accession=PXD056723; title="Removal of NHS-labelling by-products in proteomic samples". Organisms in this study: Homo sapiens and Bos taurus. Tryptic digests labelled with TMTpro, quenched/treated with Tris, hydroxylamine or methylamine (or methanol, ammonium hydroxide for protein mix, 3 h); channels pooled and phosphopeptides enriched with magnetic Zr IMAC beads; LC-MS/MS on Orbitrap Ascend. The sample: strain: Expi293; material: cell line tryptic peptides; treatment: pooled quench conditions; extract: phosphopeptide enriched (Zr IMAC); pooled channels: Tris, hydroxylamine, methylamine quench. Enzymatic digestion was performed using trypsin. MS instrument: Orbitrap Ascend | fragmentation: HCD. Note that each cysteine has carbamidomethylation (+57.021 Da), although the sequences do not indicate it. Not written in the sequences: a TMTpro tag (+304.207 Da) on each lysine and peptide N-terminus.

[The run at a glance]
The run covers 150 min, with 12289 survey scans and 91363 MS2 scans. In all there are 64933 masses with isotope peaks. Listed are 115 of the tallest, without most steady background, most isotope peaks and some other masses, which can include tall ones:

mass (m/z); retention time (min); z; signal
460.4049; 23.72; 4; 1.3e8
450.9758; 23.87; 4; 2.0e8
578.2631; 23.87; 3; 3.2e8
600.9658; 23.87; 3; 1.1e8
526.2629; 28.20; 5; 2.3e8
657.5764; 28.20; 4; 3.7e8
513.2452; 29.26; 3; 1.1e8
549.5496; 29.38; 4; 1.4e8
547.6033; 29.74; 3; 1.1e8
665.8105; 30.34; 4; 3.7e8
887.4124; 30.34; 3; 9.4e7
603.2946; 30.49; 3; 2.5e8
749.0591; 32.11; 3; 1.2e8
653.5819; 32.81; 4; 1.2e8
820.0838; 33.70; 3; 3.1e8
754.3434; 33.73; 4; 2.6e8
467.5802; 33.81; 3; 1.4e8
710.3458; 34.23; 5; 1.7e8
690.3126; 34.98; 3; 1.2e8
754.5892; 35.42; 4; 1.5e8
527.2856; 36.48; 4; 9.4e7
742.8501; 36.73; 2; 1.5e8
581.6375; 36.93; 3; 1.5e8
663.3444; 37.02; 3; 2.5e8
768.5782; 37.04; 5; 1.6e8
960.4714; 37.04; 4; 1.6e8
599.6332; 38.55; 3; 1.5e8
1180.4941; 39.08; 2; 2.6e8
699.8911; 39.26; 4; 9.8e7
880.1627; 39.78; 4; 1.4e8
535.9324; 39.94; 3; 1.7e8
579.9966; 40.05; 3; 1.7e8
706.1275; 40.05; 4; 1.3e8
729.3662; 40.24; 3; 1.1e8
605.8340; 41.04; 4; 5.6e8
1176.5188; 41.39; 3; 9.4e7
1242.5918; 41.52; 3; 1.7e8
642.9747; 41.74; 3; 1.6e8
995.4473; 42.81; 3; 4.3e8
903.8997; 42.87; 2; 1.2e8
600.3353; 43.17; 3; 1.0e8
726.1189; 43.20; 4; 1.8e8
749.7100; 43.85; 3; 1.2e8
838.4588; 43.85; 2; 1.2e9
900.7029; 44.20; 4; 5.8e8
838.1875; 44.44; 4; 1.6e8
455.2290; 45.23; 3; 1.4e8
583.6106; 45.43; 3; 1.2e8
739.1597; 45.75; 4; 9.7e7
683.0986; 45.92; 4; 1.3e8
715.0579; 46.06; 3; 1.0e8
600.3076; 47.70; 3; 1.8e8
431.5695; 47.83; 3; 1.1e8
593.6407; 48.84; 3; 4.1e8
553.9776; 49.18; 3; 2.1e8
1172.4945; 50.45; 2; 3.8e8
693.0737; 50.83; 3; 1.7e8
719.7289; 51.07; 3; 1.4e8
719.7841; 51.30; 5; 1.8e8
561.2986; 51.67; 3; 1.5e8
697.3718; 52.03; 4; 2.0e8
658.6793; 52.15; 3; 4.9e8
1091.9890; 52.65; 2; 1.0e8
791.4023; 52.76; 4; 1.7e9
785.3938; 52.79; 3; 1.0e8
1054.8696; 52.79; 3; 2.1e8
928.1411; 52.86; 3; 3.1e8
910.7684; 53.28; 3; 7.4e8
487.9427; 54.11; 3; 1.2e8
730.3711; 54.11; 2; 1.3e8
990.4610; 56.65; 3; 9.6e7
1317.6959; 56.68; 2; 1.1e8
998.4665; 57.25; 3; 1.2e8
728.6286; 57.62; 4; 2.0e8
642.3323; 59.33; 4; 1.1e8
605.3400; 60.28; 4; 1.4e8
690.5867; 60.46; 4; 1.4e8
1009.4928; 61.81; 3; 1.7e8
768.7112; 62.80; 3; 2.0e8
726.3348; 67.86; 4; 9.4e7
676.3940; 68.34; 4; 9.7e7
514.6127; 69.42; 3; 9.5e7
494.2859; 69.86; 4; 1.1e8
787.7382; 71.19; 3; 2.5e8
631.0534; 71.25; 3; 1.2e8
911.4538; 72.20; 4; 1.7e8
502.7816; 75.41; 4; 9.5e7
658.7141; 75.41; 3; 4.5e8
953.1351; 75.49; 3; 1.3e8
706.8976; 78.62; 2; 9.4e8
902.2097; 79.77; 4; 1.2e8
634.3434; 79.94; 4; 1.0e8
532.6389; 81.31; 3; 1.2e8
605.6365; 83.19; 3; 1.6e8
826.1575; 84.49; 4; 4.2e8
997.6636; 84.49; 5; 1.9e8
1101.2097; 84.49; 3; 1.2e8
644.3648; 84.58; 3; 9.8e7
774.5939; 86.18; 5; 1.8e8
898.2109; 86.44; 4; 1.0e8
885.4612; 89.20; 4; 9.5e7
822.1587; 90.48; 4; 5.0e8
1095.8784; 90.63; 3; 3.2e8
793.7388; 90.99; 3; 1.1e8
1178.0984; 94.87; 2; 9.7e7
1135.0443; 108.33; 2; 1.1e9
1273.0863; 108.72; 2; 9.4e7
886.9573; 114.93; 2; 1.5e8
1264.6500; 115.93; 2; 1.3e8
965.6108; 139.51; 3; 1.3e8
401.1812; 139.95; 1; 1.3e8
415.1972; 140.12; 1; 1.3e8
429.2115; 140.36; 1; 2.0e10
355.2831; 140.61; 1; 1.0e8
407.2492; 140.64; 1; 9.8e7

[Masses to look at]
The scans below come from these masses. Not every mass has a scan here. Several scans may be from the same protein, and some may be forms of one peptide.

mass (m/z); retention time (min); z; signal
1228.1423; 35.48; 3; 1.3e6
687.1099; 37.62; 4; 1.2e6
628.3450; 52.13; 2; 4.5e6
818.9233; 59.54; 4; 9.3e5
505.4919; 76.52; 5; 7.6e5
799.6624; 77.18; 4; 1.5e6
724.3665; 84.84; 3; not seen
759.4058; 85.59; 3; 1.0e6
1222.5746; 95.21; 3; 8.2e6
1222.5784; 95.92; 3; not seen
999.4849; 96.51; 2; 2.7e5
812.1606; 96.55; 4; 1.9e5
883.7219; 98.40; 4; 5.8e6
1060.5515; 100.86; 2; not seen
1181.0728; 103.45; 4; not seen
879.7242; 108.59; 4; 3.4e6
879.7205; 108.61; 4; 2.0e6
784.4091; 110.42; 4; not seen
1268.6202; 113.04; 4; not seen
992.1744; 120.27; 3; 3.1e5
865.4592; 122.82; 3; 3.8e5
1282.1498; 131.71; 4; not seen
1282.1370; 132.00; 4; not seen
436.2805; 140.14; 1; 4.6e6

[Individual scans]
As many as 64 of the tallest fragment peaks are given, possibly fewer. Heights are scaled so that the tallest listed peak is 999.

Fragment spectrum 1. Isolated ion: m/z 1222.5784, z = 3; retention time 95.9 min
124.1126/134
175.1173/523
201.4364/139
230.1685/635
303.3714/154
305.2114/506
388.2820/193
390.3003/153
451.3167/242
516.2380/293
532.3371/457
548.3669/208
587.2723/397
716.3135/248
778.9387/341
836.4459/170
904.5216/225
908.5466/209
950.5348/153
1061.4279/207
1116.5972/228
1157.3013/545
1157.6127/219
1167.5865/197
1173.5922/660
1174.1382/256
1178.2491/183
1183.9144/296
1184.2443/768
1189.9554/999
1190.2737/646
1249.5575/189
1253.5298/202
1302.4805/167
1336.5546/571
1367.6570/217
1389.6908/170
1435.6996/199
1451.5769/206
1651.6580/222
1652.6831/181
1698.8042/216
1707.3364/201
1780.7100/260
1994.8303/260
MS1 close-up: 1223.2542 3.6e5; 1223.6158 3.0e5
Fragment ions:
175.1173  y1
516.2380  y4
587.2723  y5
716.3135  y6
1061.4279  y9
1336.5546  y12
1451.5769  y13
1651.6580  y15
1780.7100  y16
1994.8303  y18
778.9387  b9++
836.4459  b10++
1367.6570  b20++
532.3371  b5-H3PO4++
1116.5972  b16-H3PO4++
390.3003  a1
305.2114  tag ion
Top candidate: IKGSS(ph)PGIQDTLEAEDGAFETDEAPEDR (prob. 70%) or IKGS(ph)SPGIQDTLEAEDGAFETDEAPEDR (prob. 20%)
Protein: WD repeat-containing protein 3 (WDR3, Q9UNX4)

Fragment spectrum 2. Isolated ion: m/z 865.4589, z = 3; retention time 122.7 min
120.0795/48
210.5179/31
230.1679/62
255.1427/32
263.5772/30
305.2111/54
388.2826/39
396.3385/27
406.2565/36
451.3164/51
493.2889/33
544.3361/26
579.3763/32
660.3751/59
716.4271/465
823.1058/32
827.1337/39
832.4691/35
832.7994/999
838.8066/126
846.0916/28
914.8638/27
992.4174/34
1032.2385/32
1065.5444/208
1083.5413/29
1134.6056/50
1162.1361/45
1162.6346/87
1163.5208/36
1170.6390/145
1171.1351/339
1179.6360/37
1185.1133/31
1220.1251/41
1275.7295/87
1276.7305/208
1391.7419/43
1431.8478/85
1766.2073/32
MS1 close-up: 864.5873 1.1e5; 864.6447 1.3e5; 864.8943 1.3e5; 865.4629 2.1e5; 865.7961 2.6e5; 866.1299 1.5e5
Fragment ions:
660.3751  y5
1431.8478  y9
716.4271  y9++
406.2565  b1
493.2889  b2
1163.5208  b7
255.1427  y2-NH3
1065.5444  b7-H3PO4
832.7994  p-H3PO4+++
120.0795  Imm-F
305.2111  tag ion
Top candidate: TSLS(ph)FQDPKLELQFPR (prob. 85%)
Protein: Nestin (NES, P48681)

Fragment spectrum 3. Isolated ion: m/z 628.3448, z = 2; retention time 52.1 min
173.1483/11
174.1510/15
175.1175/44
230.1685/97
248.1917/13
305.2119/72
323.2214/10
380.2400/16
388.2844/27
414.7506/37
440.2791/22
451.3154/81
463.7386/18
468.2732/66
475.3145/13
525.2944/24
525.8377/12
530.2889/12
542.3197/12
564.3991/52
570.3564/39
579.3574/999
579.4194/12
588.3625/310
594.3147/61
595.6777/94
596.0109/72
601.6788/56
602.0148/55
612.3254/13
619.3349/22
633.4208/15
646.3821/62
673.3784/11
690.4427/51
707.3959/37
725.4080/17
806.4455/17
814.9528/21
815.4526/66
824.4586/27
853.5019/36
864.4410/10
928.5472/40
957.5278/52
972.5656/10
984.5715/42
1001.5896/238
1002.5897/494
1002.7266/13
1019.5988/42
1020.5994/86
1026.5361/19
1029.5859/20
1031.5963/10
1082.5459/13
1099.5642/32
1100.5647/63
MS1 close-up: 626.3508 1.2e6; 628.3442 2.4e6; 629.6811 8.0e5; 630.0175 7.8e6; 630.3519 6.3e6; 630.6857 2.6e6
Fragment ions:
175.1175  y1
468.2732  b1
525.2944  b2
612.3254  b3
725.4080  b4
594.3147  b3-H2O
707.3959  b4-H2O
440.2791  a1
619.3349  p-H2O++
305.2119  tag ion
Top candidate: YGSLQDLR (prob. 90%)
Protein: Isoform 5 of Harmonin (USH1C, Q9Y6N9-5)

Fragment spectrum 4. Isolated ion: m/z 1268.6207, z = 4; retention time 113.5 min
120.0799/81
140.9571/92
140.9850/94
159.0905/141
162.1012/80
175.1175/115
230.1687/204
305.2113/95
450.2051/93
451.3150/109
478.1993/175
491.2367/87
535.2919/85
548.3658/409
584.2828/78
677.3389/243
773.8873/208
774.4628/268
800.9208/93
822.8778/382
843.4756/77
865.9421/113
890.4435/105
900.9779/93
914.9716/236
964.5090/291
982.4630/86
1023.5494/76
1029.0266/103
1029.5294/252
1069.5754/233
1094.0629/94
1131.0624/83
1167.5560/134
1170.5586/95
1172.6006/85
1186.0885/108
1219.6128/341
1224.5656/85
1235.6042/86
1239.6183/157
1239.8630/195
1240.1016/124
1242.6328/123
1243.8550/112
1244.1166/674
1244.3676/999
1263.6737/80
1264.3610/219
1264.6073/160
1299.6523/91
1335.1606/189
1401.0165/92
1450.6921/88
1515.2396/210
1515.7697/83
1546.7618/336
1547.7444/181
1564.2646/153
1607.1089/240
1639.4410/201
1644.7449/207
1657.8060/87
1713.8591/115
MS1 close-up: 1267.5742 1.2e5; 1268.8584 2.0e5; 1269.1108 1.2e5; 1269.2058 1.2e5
Fragment ions:
451.3150  y1
548.3658  y2
774.4628  y4
1167.5560  y7
584.2828  y7++
1644.7449  y12
822.8778  y12++
677.3389  b3
982.4630  b6
800.9208  b9++
914.9716  b11++
964.5090  b12++
1029.0266  b13++
1186.0885  b16++
1242.6328  b17++
1299.6523  b18++
1335.1606  b19++
1564.2646  b23++
1713.8591  b25++
843.4756  y5-H3PO4
1069.5754  y7-H3PO4
535.2919  y7-H3PO4++
1263.6737  y9-H3PO4
1546.7618  y12-H3PO4
773.8873  y12-H3PO4++
1243.8550  p-H3PO4++++
478.1993  internal PGEGH
120.0799  Imm-F
159.0905  Imm-W
305.2113  tag ion
1029.5294  b13++ iso1
1244.1166  p-H3PO4++++ iso1
1244.3676  p-H3PO4++++ iso2
Top candidate: EQDGFTGKEEVVEQGELNATEEVWIPGEGHPES(ph)PEPK via the M+1 peak (prob. 98%)
Protein: Nestin (NES, P48681)

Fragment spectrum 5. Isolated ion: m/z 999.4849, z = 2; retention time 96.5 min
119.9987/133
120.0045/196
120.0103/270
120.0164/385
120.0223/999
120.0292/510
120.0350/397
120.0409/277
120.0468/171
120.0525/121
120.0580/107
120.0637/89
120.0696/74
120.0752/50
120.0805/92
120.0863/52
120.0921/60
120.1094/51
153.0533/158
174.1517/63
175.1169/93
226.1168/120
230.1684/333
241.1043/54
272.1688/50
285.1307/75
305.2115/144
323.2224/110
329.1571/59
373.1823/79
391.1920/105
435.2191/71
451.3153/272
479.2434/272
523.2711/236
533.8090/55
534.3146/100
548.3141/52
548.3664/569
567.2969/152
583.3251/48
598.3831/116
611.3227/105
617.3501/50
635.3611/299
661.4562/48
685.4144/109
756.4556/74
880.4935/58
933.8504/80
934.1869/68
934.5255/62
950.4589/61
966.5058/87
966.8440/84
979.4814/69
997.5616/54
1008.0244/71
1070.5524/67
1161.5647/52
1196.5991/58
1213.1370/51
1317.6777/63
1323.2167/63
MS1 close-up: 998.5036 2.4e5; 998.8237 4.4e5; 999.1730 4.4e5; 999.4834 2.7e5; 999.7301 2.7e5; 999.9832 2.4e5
Fragment ions: -
Top candidate: no reliable match

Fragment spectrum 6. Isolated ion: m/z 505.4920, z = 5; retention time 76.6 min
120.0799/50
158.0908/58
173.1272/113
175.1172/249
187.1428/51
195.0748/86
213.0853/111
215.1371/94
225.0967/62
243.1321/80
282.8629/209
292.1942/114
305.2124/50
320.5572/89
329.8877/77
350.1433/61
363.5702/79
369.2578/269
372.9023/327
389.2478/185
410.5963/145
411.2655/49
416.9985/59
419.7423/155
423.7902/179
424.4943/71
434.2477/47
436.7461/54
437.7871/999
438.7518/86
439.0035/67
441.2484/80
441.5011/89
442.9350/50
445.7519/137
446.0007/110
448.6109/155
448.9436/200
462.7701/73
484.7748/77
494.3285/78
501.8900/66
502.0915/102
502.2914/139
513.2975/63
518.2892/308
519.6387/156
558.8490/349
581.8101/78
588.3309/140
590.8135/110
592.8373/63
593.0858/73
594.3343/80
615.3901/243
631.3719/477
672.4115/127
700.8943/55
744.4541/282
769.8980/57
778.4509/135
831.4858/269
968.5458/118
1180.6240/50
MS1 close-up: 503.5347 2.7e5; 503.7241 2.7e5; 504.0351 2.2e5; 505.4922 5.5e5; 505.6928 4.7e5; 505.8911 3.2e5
Fragment ions:
175.1172  y1
389.2478  y3
518.2892  y4
631.3719  y5
744.4541  y6
831.4858  y7
968.5458  y8
484.7748  y8++
1180.6240  y10
590.8135  y10++
369.2578  b1++
437.7871  b2++
292.1942  b2+++
494.3285  b3++
329.8877  b3+++
558.8490  b4++
372.9023  b4+++
615.3901  b5++
410.5963  b5+++
672.4115  b6++
448.6109  b6+++
778.4509  b8++
158.0908  y1-NH3
581.8101  y10-H2O++
501.8900  p-H2O^5
502.0915  p-NH3^5
187.1428  internal TL-CO
213.0853  internal PD
215.1371  internal TL
225.0967  internal HS
243.1321  internal LE
350.1433  internal PDH
305.2124  tag ion
448.9436  b6+++ iso1
502.2914  p-NH3^5 iso1
Top candidate: KHLEINPDHSIIETLR (prob. 99%)
Protein: Heat shock protein HSP 90-alpha (HSP90AA1, P07900)

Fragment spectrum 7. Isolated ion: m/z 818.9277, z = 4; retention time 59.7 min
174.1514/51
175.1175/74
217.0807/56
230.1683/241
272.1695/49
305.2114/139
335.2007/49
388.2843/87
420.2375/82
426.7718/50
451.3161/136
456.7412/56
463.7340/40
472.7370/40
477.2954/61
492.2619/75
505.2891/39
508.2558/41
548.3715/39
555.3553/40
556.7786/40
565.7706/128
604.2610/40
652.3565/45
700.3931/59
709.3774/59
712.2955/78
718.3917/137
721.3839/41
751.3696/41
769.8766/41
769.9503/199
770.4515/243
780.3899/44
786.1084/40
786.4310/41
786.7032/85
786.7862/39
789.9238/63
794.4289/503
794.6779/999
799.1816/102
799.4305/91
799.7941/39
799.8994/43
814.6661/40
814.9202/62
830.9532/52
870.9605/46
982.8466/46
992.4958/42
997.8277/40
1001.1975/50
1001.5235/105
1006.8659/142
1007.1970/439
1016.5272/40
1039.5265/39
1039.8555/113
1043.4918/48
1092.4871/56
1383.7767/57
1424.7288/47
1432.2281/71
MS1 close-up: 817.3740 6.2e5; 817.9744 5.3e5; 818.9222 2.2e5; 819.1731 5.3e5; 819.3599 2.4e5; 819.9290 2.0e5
Fragment ions:
451.3161  y1
700.3931  y6++
420.2375  b1
426.7718  b2++
718.3917  b7++
992.4958  y12-H3PO4++
830.9532  b10-H3PO4++
794.4289  p-H3PO4++++
814.6661  p-NH3++++
305.2114  tag ion
794.6779  p-H3PO4++++ iso1
814.9202  p-NH3++++ iso1
Top candidate: DKPEIEDVGS(ph)DEEEEKK (prob. 90%)
Protein: Heat shock protein HSP 90-alpha (HSP90AA1, P07900) (or a close relative)

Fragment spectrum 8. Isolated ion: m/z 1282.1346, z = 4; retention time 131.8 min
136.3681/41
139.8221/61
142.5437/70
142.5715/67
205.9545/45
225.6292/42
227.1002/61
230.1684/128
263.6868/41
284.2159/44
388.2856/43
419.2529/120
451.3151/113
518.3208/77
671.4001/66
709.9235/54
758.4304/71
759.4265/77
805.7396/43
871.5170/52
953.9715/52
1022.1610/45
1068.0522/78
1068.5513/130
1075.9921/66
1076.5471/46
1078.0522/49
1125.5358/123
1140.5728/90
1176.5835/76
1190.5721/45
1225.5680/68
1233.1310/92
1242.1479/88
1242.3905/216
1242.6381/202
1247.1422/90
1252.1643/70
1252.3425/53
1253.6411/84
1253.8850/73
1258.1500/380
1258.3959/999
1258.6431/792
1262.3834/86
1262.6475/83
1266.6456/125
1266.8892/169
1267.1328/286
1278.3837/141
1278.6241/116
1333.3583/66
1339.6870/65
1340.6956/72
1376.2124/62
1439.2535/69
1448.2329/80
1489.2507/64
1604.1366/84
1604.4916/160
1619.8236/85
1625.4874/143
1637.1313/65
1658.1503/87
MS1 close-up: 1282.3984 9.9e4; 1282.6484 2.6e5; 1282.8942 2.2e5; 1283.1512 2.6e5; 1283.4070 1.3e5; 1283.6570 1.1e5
Fragment ions:
451.3151  y1
671.4001  y3
758.4304  y4
871.5170  y5
709.9235  y7++
1068.0522  y13++
1339.6870  y18++
1439.2535  y20++
1333.3583  y27+++
419.2529  b1
1068.5513  y13++ iso1
Top candidate: NIAT(ph)GSAEN(deam)EEKSEVQAIIESTPELDM(ox)DKDLSGYK (prob. 35%) or NIAT(ph)GSAENEEKSEVQAIIESTPELDM(ox)DKDLSGYK via the M+1 peak (prob. 20%) or NIATGS(ph)AENEEKSEVQAIIESTPELDM(ox)DKDLSGYK via the M+1 peak (prob. 20%) or NIAT(ph)GSAENEEKSEVQ(deam)AIIESTPELDM(ox)DKDLSGYK (prob. 5%)
Protein: C-Jun-amino-terminal kinase-interacting protein 4 (SPAG9, A0A3Q1NAH5, Bos taurus)

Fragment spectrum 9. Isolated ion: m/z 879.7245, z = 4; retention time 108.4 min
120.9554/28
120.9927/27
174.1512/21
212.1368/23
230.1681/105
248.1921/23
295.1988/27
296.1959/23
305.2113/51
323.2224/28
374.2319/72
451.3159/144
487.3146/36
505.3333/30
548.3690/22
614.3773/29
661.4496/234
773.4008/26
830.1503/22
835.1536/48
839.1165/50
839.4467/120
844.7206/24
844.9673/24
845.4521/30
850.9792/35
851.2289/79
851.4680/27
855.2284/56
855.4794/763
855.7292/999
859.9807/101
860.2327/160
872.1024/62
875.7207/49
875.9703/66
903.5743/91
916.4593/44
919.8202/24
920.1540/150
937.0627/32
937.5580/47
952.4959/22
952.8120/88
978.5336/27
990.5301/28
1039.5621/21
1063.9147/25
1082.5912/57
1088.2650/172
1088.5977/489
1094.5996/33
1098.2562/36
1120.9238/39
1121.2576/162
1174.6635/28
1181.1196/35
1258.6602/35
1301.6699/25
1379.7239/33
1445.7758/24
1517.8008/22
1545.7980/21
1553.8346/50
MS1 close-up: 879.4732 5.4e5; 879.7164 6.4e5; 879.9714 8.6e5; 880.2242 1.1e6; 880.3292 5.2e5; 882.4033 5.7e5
Fragment ions:
451.3159  y1
661.4496  y3
903.5743  y5
937.0627  y11++
487.3146  b2-H3PO4
916.4593  b6-H3PO4
1545.7980  b11-H3PO4
773.4008  b11-H3PO4++
855.2284  p-H3PO4++++
305.2113  tag ion
937.5580  y11++ iso1
Top candidate: S(ph)LGEQDQMTLRPPEKVDLEPLK (prob. 85%)
Protein: Nestin (NES, P48681)

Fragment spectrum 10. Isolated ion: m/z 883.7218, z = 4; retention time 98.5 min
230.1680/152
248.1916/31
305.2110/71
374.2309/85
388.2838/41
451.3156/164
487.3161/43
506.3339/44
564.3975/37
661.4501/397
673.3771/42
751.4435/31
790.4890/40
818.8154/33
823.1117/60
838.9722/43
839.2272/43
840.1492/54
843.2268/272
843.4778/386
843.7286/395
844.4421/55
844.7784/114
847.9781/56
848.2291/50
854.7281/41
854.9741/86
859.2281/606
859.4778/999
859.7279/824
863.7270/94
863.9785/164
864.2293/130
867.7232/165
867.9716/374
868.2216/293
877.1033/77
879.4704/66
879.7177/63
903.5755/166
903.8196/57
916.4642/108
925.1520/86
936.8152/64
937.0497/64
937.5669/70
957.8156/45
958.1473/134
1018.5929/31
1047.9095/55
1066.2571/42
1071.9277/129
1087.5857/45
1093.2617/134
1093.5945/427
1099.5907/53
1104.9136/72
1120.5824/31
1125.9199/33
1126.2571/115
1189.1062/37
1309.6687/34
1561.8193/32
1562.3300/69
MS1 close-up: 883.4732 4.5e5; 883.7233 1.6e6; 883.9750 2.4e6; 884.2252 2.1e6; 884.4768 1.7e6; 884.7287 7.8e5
Relative to scan 9, this peptide measures about 15.99 Da heavier. The peaks in common include that scan's y1, y3, y5 and y11++.
Fragment ions:
451.3156  y1
564.3975  y2
661.4501  y3
790.4890  y4
903.5755  y5
1018.5929  y6
937.0497  y11++
840.1492  y16+++
877.1033  b17+++
957.8156  b19+++
487.3161  b2-H3PO4
673.3771  b4-H3PO4
916.4642  b6-H3PO4
859.2281  p-H3PO4++++
867.7232  p-CH4SO++++
879.4704  p-NH3++++
305.2110  tag ion
859.4778  p-H3PO4++++ iso1
859.7279  p-H3PO4++++ iso2
867.9716  p-CH4SO++++ iso1
868.2216  p-CH4SO++++ iso2
879.7177  p-NH3++++ iso1
958.1473  b19+++ iso1
Top candidate: S(ph)LGEQDQM(ox)TLRPPEKVDLEPLK (prob. 90%)
Protein: Nestin (NES, P48681)

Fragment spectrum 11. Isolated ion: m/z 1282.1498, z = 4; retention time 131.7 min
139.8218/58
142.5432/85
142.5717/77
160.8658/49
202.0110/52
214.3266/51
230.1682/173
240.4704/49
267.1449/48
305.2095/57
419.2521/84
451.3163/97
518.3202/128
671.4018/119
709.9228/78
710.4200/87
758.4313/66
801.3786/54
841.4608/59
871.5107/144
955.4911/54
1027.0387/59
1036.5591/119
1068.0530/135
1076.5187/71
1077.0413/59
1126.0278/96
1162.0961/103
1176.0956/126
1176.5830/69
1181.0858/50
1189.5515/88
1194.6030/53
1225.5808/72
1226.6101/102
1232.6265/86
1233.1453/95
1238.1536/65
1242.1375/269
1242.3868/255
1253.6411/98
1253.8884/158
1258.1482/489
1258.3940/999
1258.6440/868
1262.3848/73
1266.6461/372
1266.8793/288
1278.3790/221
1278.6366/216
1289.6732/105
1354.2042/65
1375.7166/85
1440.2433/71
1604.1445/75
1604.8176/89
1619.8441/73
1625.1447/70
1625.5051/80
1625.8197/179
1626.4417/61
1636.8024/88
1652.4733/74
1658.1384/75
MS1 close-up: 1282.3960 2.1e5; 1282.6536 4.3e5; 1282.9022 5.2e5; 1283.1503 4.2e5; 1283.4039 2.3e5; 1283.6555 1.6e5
Fragment ions:
451.3163  y1
671.4018  y3
758.4313  y4
871.5107  y5
709.9228  y7++
1068.0530  y13++
1162.0961  y15++
1226.6101  y16++
419.2521  b1
305.2095  tag ion
710.4200  y7++ iso1
Top candidate: NIAT(ph)GSAENEEKSEVQAIIESTPELDM(ox)DKDLSGYK via the M+1 peak (prob. 45%) or NIATGS(ph)AENEEKSEVQAIIESTPELDM(ox)DKDLSGYK via the M+1 peak (prob. 35%) or NIATGSAENEEKS(ph)EVQAIIESTPELDM(ox)DKDLSGYK via the M+1 peak (prob. 5%)
Protein: C-Jun-amino-terminal kinase-interacting protein 4 (SPAG9, A0A3Q1NAH5, Bos taurus)

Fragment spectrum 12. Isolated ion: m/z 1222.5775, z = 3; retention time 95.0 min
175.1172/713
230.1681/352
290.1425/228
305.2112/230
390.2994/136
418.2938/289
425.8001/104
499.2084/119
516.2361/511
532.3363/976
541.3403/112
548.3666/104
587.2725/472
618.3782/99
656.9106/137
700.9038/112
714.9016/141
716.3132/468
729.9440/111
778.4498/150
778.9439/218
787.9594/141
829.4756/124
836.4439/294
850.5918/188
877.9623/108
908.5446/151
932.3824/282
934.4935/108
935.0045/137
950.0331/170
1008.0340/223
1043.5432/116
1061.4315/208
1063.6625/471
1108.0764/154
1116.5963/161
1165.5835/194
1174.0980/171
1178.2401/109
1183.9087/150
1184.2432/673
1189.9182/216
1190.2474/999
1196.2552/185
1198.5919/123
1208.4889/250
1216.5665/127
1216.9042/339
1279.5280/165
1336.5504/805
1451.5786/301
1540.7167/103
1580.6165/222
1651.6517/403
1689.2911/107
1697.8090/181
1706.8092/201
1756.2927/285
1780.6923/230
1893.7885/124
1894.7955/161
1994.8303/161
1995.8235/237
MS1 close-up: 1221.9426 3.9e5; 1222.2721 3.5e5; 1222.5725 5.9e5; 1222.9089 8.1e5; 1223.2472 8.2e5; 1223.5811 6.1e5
Fragment ions:
175.1172  y1
290.1425  y2
516.2361  y4
587.2725  y5
716.3132  y6
932.3824  y8
1061.4315  y9
1208.4889  y10
1279.5280  y11
1336.5504  y12
1451.5786  y13
1580.6165  y14
1651.6517  y15
1780.6923  y16
1893.7885  y17
1994.8303  y18
418.2938  b1
850.5918  b2
425.8001  b2++
714.9016  b8++
836.4439  b10++
1008.0340  b13++
1043.5432  b14++
1108.0764  b15++
1165.5835  b16++
499.2084  y4-NH3
1063.6625  b5-H3PO4
532.3363  b5-H3PO4++
729.9440  b9-H3PO4++
877.9623  b11-H2O++
934.4935  b12-H2O++
935.0045  b12-NH3++
1116.5963  b16-H3PO4++
390.2994  a1
1189.9182  p-H3PO4+++
1216.5665  p-H2O+++
1216.9042  p-NH3+++
305.2112  tag ion
1894.7955  y17 iso1
1995.8235  y18 iso1
Top candidate: IKGSS(ph)PGIQDTLEAEDGAFETDEAPEDR (prob. 65%) or IKGS(ph)SPGIQDTLEAEDGAFETDEAPEDR (prob. 30%)
Protein: WD repeat-containing protein 3 (WDR3, Q9UNX4)

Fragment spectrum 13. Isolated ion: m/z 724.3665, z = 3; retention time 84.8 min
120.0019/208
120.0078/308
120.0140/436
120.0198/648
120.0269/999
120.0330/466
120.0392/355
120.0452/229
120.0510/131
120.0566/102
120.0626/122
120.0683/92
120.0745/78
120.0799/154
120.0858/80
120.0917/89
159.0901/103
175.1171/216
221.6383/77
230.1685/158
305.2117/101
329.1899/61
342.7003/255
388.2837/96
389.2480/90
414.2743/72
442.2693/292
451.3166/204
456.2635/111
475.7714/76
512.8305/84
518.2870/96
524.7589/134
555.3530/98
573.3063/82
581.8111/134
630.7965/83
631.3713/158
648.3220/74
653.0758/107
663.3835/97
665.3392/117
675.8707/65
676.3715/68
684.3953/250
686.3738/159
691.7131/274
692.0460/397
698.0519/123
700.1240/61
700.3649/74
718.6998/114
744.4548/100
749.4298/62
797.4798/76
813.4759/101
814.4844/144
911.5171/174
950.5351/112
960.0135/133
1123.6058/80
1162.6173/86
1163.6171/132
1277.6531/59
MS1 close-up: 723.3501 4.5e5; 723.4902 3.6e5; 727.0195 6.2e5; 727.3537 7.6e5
Compared with scan 6, this peptide measures about 352.35 Da lighter. Recurring here: scan 6's y1, y3, y4, y5 and y6.
Fragment ions:
175.1171  y1
389.2480  y3
518.2870  y4
631.3713  y5
744.4548  y6
524.7589  y8++
630.7965  y10++
442.2693  b1
221.6383  b1++
555.3530  b2
684.3953  b3
342.7003  b3++
797.4798  b4
911.5171  b5
456.2635  b5++
1123.6058  b7
813.4759  y7-H3PO4
950.5351  y8-H3PO4
475.7714  y8-H3PO4++
1162.6173  y10-H3PO4
581.8111  y10-H3PO4++
665.3392  b9-H3PO4++
414.2743  a1
691.7131  p-H3PO4+++
718.6998  p-NH3+++
305.2117  tag ion
692.0460  p-H3PO4+++ iso1
Top candidate: HLEINPDHS(ph)IIETLR (prob. 99%)
Protein: Heat shock protein HSP 90-alpha (HSP90AA1, P07900)

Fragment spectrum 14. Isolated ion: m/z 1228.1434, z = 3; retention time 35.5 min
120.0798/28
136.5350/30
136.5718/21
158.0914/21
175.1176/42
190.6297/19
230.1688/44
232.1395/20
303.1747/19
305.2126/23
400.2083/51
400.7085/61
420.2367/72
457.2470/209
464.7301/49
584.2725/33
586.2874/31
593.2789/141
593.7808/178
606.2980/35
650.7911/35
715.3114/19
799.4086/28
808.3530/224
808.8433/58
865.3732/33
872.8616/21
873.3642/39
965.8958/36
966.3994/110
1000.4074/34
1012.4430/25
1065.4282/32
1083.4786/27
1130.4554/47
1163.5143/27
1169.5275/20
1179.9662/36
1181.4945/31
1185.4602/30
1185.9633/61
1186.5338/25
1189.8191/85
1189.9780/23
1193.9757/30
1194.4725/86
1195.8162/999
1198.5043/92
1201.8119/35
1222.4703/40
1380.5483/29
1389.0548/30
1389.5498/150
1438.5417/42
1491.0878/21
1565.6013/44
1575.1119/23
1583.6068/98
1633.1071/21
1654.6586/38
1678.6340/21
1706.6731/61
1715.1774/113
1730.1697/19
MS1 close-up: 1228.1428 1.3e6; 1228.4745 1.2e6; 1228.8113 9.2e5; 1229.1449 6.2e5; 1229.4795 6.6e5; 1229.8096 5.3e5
Fragment ions:
175.1176  y1
232.1395  y2
303.1747  y3
457.2470  y5
586.2874  y6
799.4086  y8
400.2083  y8++
464.7301  y9++
593.2789  y11++
650.7911  y12++
715.3114  y13++
872.8616  y16++
965.8958  y18++
420.2367  b1
606.2980  b3
808.3530  b5
865.3732  b6
1012.4430  b7
1083.4786  b8
1198.5043  b9
158.0914  y1-NH3
584.2725  y11-H2O++
1000.4074  y19-H3PO4++
1193.9757  y22-H3PO4++
1654.6586  b13-H3PO4
1222.4703  p-NH3+++
120.0798  Imm-F
305.2126  tag ion
593.7808  y11++ iso1
873.3642  y16++ iso1
Top candidate: DGESDGFADEEES(ph)GEEGEEDQEEGREPGAGR (prob. 99%)
Protein: Nestin (NES, P48681)

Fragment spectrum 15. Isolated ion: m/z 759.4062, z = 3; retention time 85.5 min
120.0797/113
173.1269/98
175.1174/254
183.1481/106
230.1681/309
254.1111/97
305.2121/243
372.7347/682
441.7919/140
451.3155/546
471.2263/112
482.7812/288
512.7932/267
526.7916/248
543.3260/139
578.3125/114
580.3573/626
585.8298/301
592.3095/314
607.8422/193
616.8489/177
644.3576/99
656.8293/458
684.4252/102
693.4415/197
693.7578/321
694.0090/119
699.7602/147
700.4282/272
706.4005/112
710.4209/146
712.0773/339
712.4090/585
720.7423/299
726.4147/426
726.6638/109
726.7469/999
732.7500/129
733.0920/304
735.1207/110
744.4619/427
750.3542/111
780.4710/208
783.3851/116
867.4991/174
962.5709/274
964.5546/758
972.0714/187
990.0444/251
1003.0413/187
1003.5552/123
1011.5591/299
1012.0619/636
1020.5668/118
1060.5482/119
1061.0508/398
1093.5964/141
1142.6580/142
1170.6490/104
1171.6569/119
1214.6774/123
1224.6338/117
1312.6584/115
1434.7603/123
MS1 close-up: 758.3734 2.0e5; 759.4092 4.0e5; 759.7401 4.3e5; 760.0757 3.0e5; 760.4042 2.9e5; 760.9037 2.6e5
Fragment ions:
451.3155  y1
580.3573  y2
693.4415  y3
780.4710  y4
867.4991  y5
964.5546  y6
482.7812  y6++
1093.5964  y7
1224.6338  y8
1434.7603  y10
526.7916  b6++
592.3095  b7++
1312.6584  b8
656.8293  b8++
744.4619  b4-H3PO4
372.7347  b4-H3PO4++
543.3260  b7-H3PO4++
1214.6774  b8-H3PO4
607.8422  b8-H3PO4++
783.3851  b11-H2O++
726.7469  p-H3PO4+++
471.2263  internal PLME
305.2121  tag ion
Top candidate: RITS(ph)PLMEPSSIEK (prob. 95%)
Protein: Proteasome subunit alpha type-5 (PSMA5, P28066)

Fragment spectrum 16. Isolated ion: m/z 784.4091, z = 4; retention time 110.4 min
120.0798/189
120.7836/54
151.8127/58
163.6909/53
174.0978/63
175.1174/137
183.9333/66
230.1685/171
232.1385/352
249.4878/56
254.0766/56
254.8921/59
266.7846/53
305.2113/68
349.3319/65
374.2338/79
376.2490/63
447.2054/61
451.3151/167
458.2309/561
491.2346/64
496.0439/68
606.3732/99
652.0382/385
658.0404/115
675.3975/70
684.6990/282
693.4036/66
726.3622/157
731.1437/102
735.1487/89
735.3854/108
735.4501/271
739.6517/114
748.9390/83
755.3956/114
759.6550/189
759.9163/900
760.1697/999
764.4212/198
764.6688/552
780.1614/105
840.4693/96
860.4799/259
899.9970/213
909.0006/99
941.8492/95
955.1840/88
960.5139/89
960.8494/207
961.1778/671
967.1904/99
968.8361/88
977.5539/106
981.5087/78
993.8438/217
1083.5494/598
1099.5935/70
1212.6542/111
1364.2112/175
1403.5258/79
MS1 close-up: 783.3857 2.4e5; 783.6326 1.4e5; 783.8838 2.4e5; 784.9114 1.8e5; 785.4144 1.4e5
Fragment ions:
175.1174  y1
232.1385  y2
458.2309  y4
684.6990  y14+++
606.3732  b3
693.4036  b4
840.4693  b5
1083.5494  b7
977.5539  y14-H3PO4++
675.3975  b4-H2O
759.9163  p-H3PO4++++
780.1614  p-NH3++++
120.0798  Imm-F
305.2113  tag ion
760.1697  p-H3PO4++++ iso1
Top candidate: TSLSFQDPKLELQFPRT(ph)PEGR (prob. 90%)
Protein: Nestin (NES, P48681)

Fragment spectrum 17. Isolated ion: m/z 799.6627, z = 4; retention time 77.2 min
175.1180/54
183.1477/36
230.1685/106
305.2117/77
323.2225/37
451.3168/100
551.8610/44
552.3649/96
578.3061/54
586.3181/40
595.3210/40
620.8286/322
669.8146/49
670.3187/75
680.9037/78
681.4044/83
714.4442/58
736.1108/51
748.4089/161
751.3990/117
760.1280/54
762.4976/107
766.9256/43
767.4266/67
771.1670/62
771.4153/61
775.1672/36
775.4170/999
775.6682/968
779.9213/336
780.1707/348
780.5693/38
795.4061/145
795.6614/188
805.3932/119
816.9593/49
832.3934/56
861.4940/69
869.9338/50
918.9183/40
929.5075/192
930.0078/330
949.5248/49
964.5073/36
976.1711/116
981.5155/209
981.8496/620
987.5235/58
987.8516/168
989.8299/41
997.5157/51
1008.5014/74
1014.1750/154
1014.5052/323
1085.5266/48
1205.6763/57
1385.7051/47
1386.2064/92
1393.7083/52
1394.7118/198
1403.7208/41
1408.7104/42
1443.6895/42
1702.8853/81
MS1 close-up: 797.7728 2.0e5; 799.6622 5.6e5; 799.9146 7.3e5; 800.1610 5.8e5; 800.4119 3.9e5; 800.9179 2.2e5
Fragment ions:
451.3168  y1
552.3649  y2
762.4976  y4
551.8610  y7++
680.9037  y9++
766.9256  y11++
929.5075  y14++
805.3932  b4
586.3181  b7++
669.8146  b8++
832.3934  b11++
997.5157  b6-H2O
620.8286  b8-H3PO4++
775.1672  p-H3PO4++++
795.4061  p-NH3++++
305.2117  tag ion
670.3187  b8++ iso1
681.4044  y9++ iso1
767.4266  y11++ iso1
795.6614  p-NH3++++ iso1
930.0078  y14++ iso1
Top candidate: ENQEPLRS(ph)PEVGDEEALRPLTK (prob. 90%)
Protein: Nestin (NES, P48681)

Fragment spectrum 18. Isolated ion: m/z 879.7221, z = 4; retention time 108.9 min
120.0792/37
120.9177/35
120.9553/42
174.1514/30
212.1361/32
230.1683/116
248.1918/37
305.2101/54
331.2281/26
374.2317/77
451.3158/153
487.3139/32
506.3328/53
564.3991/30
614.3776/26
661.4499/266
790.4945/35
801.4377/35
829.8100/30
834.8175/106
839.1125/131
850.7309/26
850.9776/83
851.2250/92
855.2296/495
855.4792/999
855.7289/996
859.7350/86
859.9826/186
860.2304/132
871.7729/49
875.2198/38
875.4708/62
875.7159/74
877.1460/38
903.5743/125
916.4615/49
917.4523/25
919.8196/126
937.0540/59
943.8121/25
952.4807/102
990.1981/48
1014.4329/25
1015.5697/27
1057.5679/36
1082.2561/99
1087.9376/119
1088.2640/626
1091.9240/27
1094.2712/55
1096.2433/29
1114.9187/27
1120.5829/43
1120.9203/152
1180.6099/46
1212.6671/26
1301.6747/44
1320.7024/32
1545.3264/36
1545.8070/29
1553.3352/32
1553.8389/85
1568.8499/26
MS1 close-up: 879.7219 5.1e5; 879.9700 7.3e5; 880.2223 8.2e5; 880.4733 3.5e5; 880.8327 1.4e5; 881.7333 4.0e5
The same precursor as scan 9 and at about the same time. Shared peaks include that scan's y1, y3, y5 and y11++.
Fragment ions:
451.3158  y1
564.3991  y2
661.4499  y3
331.2281  y3++
790.4945  y4
903.5743  y5
937.0540  y11++
834.8175  y16+++
1015.5697  y21+++
1014.4329  b6
871.7729  b17+++
952.4807  b19+++
487.3139  b2-H3PO4
801.4377  b5-H3PO4
916.4615  b6-H3PO4
855.2296  p-H3PO4++++
875.2198  p-H2O++++
875.4708  p-NH3++++
305.2101  tag ion
855.4792  p-H3PO4++++ iso1
855.7289  p-H3PO4++++ iso2
875.7159  p-NH3++++ iso1
Top candidate: S(ph)LGEQDQMTLRPPEKVDLEPLK (prob. 90%)
Protein: Nestin (NES, P48681)

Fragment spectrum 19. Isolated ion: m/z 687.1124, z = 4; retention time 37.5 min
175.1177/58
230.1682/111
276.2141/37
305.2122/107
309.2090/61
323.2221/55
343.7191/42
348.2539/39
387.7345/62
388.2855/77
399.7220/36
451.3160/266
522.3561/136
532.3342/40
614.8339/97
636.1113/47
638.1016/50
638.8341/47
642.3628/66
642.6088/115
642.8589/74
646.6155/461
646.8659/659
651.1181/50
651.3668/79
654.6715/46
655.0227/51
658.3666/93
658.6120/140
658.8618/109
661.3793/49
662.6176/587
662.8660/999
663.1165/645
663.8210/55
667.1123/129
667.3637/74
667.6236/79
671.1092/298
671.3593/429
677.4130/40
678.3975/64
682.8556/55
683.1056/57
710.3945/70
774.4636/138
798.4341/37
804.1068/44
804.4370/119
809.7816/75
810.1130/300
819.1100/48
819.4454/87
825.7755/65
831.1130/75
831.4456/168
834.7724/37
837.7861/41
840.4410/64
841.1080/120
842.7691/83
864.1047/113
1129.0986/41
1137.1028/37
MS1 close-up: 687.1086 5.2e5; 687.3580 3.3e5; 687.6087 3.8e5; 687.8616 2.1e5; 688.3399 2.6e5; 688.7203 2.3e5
Fragment ions:
451.3160  y1
677.4130  y3
774.4636  y4
387.7345  y4++
710.3945  y9++
654.6715  y14+++
309.2090  b2++
663.8210  b8++
678.3975  y9-CH4SO++
343.7191  b3-H3PO4++
614.8339  b8-H3PO4++
662.6176  p-H3PO4++++
671.1092  p-CH4SO++++
682.8556  p-NH3++++
305.2122  tag ion
662.8660  p-H3PO4++++ iso1
663.1165  p-H3PO4++++ iso2
671.3593  p-CH4SO++++ iso1
683.1056  p-NH3++++ iso1
Top candidate: RRS(ph)LGEQDQM(ox)TLRPPEK (prob. 90%)
Protein: Nestin (NES, P48681)

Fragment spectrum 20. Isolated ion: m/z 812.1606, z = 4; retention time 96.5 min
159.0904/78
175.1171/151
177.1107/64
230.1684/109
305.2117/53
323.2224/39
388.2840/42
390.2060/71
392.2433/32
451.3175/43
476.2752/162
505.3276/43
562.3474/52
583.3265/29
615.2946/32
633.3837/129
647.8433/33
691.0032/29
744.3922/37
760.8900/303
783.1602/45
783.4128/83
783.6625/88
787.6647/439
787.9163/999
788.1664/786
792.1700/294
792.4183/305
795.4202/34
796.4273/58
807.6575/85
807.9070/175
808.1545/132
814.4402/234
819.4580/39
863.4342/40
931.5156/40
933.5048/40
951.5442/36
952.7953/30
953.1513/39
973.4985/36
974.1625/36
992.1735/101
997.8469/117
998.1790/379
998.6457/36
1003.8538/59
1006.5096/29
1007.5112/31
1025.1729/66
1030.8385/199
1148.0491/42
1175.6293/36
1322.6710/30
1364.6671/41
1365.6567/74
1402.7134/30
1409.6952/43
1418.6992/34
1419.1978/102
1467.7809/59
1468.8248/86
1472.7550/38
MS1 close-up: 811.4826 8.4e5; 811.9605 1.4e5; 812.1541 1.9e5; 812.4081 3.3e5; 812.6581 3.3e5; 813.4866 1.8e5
Fragment ions:
175.1171  y1
390.2060  y3
951.5442  y5
476.2752  y5++
583.3265  y7++
647.8433  y8++
760.8900  y10++
615.2946  y12+++
691.0032  y14+++
392.2433  b1
505.3276  b2
562.3474  b3
633.3837  b4
819.4580  b5
933.5048  b6
1175.6293  b8
863.4342  b12++
1148.0491  b17++
1418.6992  y21-H2O++
814.4402  b12-H3PO4++
787.6647  p-H3PO4++++
807.6575  p-H2O++++
807.9070  p-NH3++++
159.0904  Imm-W
305.2117  tag ion
787.9163  p-H3PO4++++ iso1
788.1664  p-H3PO4++++ iso2
808.1545  p-NH3++++ iso1
1419.1978  y21-H2O++ iso1
Top candidate: SLGAWNLENLRS(ph)PEEVDKESQR (prob. 99%)
Protein: Nestin (NES, P48681)

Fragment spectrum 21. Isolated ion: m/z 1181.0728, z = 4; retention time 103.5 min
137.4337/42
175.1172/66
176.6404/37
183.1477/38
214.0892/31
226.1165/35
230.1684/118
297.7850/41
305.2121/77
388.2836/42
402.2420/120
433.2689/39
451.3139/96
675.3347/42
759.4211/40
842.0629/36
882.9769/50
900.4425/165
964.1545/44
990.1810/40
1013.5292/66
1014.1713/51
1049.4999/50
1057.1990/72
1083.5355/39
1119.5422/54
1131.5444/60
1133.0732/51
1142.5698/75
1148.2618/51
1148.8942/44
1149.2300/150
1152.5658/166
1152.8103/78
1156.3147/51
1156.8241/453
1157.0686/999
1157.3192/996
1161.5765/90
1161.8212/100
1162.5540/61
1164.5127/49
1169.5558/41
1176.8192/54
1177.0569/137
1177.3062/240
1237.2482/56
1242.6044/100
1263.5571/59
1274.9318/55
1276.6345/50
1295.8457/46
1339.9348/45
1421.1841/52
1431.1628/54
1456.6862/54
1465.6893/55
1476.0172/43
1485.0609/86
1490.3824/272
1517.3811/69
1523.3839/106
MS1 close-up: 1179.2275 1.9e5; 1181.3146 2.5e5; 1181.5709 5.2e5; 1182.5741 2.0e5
Fragment ions:
175.1172  y1
402.2420  y3
675.3347  y6
900.4425  y8
1013.5292  y9
1142.5698  y10
1456.6862  y13
1162.5540  b7
882.9769  b10++
1083.5355  y19-H2O++
305.2121  tag ion
Top candidate: NLEEEENLGKGEY(ph)QESLRSLEEEGQELPQSADVQR (prob. 45%) or NLEEEENLGKGEYQESLRS(ph)LEEEGQELPQSADVQR (prob. 30%) or NLEEEENLGKGEYQES(ph)LRSLEEEGQELPQSADVQR (prob. 15%)
Protein: Nestin (NES, P48681)

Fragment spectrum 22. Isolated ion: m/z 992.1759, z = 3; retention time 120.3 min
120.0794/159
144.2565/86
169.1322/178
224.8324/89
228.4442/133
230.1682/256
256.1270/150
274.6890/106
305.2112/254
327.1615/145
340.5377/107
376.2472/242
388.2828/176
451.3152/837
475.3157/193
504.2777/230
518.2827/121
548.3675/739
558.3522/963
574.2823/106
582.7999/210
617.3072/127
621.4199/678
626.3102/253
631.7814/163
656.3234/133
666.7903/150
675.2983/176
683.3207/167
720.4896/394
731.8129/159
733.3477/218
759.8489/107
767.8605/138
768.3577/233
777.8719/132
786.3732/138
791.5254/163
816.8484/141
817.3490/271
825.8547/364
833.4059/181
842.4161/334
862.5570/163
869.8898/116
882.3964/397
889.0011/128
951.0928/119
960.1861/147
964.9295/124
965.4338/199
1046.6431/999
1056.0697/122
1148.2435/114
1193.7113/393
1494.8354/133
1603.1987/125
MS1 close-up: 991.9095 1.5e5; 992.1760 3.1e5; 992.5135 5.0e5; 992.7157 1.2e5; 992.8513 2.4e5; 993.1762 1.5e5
Fragment ions:
451.3152  y1
621.4199  y3
720.4896  y4
791.5254  y5
862.5570  y6
1046.6431  y8
1193.7113  y9
376.2472  b1
475.3157  b2
656.3234  b3
631.7814  b8++
675.2983  b9++
964.9295  b14++
558.3522  b3-H3PO4
518.2827  b7-H3PO4++
582.7999  b8-H3PO4++
626.3102  b9-H3PO4++
666.7903  b9-NH3++
731.8129  b10-H2O++
825.8547  b12-H2O++
842.4161  b13-H3PO4++
882.3964  b13-H2O++
256.1270  internal PSA
327.1615  internal PSAA
120.0794  Imm-F
305.2112  tag ion
965.4338  b14++ iso1
Top candidate: AVT(ph)PENHESMTSIFPSAAVGLK (prob. 99%)
Protein: NEDD4-binding protein 2 (N4BP2, Q86UW6)

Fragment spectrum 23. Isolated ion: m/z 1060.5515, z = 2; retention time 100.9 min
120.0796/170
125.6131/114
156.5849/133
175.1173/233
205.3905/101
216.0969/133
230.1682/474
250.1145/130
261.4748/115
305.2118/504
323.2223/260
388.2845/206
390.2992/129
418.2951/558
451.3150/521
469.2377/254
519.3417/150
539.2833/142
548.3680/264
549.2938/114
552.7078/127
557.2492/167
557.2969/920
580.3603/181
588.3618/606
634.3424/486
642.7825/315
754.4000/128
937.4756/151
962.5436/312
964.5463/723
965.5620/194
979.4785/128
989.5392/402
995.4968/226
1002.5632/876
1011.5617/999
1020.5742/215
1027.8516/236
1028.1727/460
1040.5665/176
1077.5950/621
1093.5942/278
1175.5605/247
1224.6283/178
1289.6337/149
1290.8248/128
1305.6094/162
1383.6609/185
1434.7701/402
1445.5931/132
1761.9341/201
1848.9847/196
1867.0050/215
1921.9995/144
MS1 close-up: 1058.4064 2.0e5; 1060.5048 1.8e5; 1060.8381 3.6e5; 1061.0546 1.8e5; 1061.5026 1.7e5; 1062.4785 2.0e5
Against scan 15, this peptide measures about 156.11 Da lighter. Recurring here: scan 15's y1, y2, y6, y7, y8 and y10.
Fragment ions:
451.3150  y1
580.3603  y2
964.5463  y6
1093.5942  y7
1224.6283  y8
1434.7701  y10
418.2951  b1
519.3417  b2
588.3618  b3-H3PO4
390.2992  a1
1011.5617  p-H3PO4++
305.2118  tag ion
Top candidate: ITS(ph)PLMEPSSIEK (prob. 99%)
Protein: Proteasome subunit alpha type-5 (PSMA5, P28066)

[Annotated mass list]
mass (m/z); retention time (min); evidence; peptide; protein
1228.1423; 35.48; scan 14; DGESDGFADEEES(ph)GEEGEEDQEEGREPGAGR; NES
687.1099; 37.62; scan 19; RRS(ph)LGEQDQM(ox)TLRPPEK; NES
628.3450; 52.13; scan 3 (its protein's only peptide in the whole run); YGSLQDLR; USH1C (rests on one peptide)
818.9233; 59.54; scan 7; DKPEIEDVGS(ph)DEEEEKK; HSP90AA1 (or a close relative)
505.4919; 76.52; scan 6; KHLEINPDHSIIETLR; HSP90AA1
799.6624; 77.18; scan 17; ENQEPLRS(ph)PEVGDEEALRPLTK; NES
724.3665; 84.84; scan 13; HLEINPDHS(ph)IIETLR; HSP90AA1
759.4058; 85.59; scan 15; RITS(ph)PLMEPSSIEK; PSMA5
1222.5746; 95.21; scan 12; IKGSS(ph)PGIQDTLEAEDGAFETDEAPEDR (site uncertain); WDR3
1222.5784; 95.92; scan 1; IKGSS(ph)PGIQDTLEAEDGAFETDEAPEDR (site uncertain); WDR3
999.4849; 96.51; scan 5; unassigned; -
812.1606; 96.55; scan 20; SLGAWNLENLRS(ph)PEEVDKESQR; NES
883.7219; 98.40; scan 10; S(ph)LGEQDQM(ox)TLRPPEKVDLEPLK; NES
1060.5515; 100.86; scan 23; ITS(ph)PLMEPSSIEK; PSMA5
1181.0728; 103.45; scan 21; NLEEEENLGKGEY(ph)QESLRSLEEEGQELPQSADVQR (site uncertain); NES
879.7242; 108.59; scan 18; S(ph)LGEQDQMTLRPPEKVDLEPLK; NES
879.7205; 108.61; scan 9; S(ph)LGEQDQMTLRPPEKVDLEPLK; NES
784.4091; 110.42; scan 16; TSLSFQDPKLELQFPRT(ph)PEGR; NES
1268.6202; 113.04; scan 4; EQDGFTGKEEVVEQGELNATEEVWIPGEGHPES(ph)PEPK via the M+1 peak; NES
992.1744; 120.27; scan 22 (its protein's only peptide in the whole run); AVT(ph)PENHESMTSIFPSAAVGLK; N4BP2 (rests on one peptide)
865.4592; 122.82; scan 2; TSLS(ph)FQDPKLELQFPR; NES
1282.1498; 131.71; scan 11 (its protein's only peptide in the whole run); NIAT(ph)GSAENEEKSEVQAIIESTPELDM(ox)DKDLSGYK via the M+1 peak (site uncertain); SPAG9 (rests on one peptide)
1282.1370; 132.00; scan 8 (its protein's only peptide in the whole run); NIAT(ph)GSAEN(deam)EEKSEVQAIIESTPELDM(ox)DKDLSGYK (modification uncertain); SPAG9 (rests on one peptide)
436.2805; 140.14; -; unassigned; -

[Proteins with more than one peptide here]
- Scans 2, 4, 9, 10, 14, 16, 17, 18, 19, 20 and 21: 9 peptides of Nestin (NES, P48681). These scans cover residues 322-342, 673-694, 766-789, 894-950, 984-1020 and 1406-1436 of its 1621 residues.
- Scans 6, 7 and 13: 3 peptides of Heat shock protein HSP 90-alpha (HSP90AA1, P07900). These scans cover residues 254-270 and 632-647 of its 732 residues. 1 of the peptides could also come from a close relative.
- Scans 15 and 23: 2 peptides of Proteasome subunit alpha type-5 (PSMA5, P28066). These scans cover residues 53-66 of its 241 residues.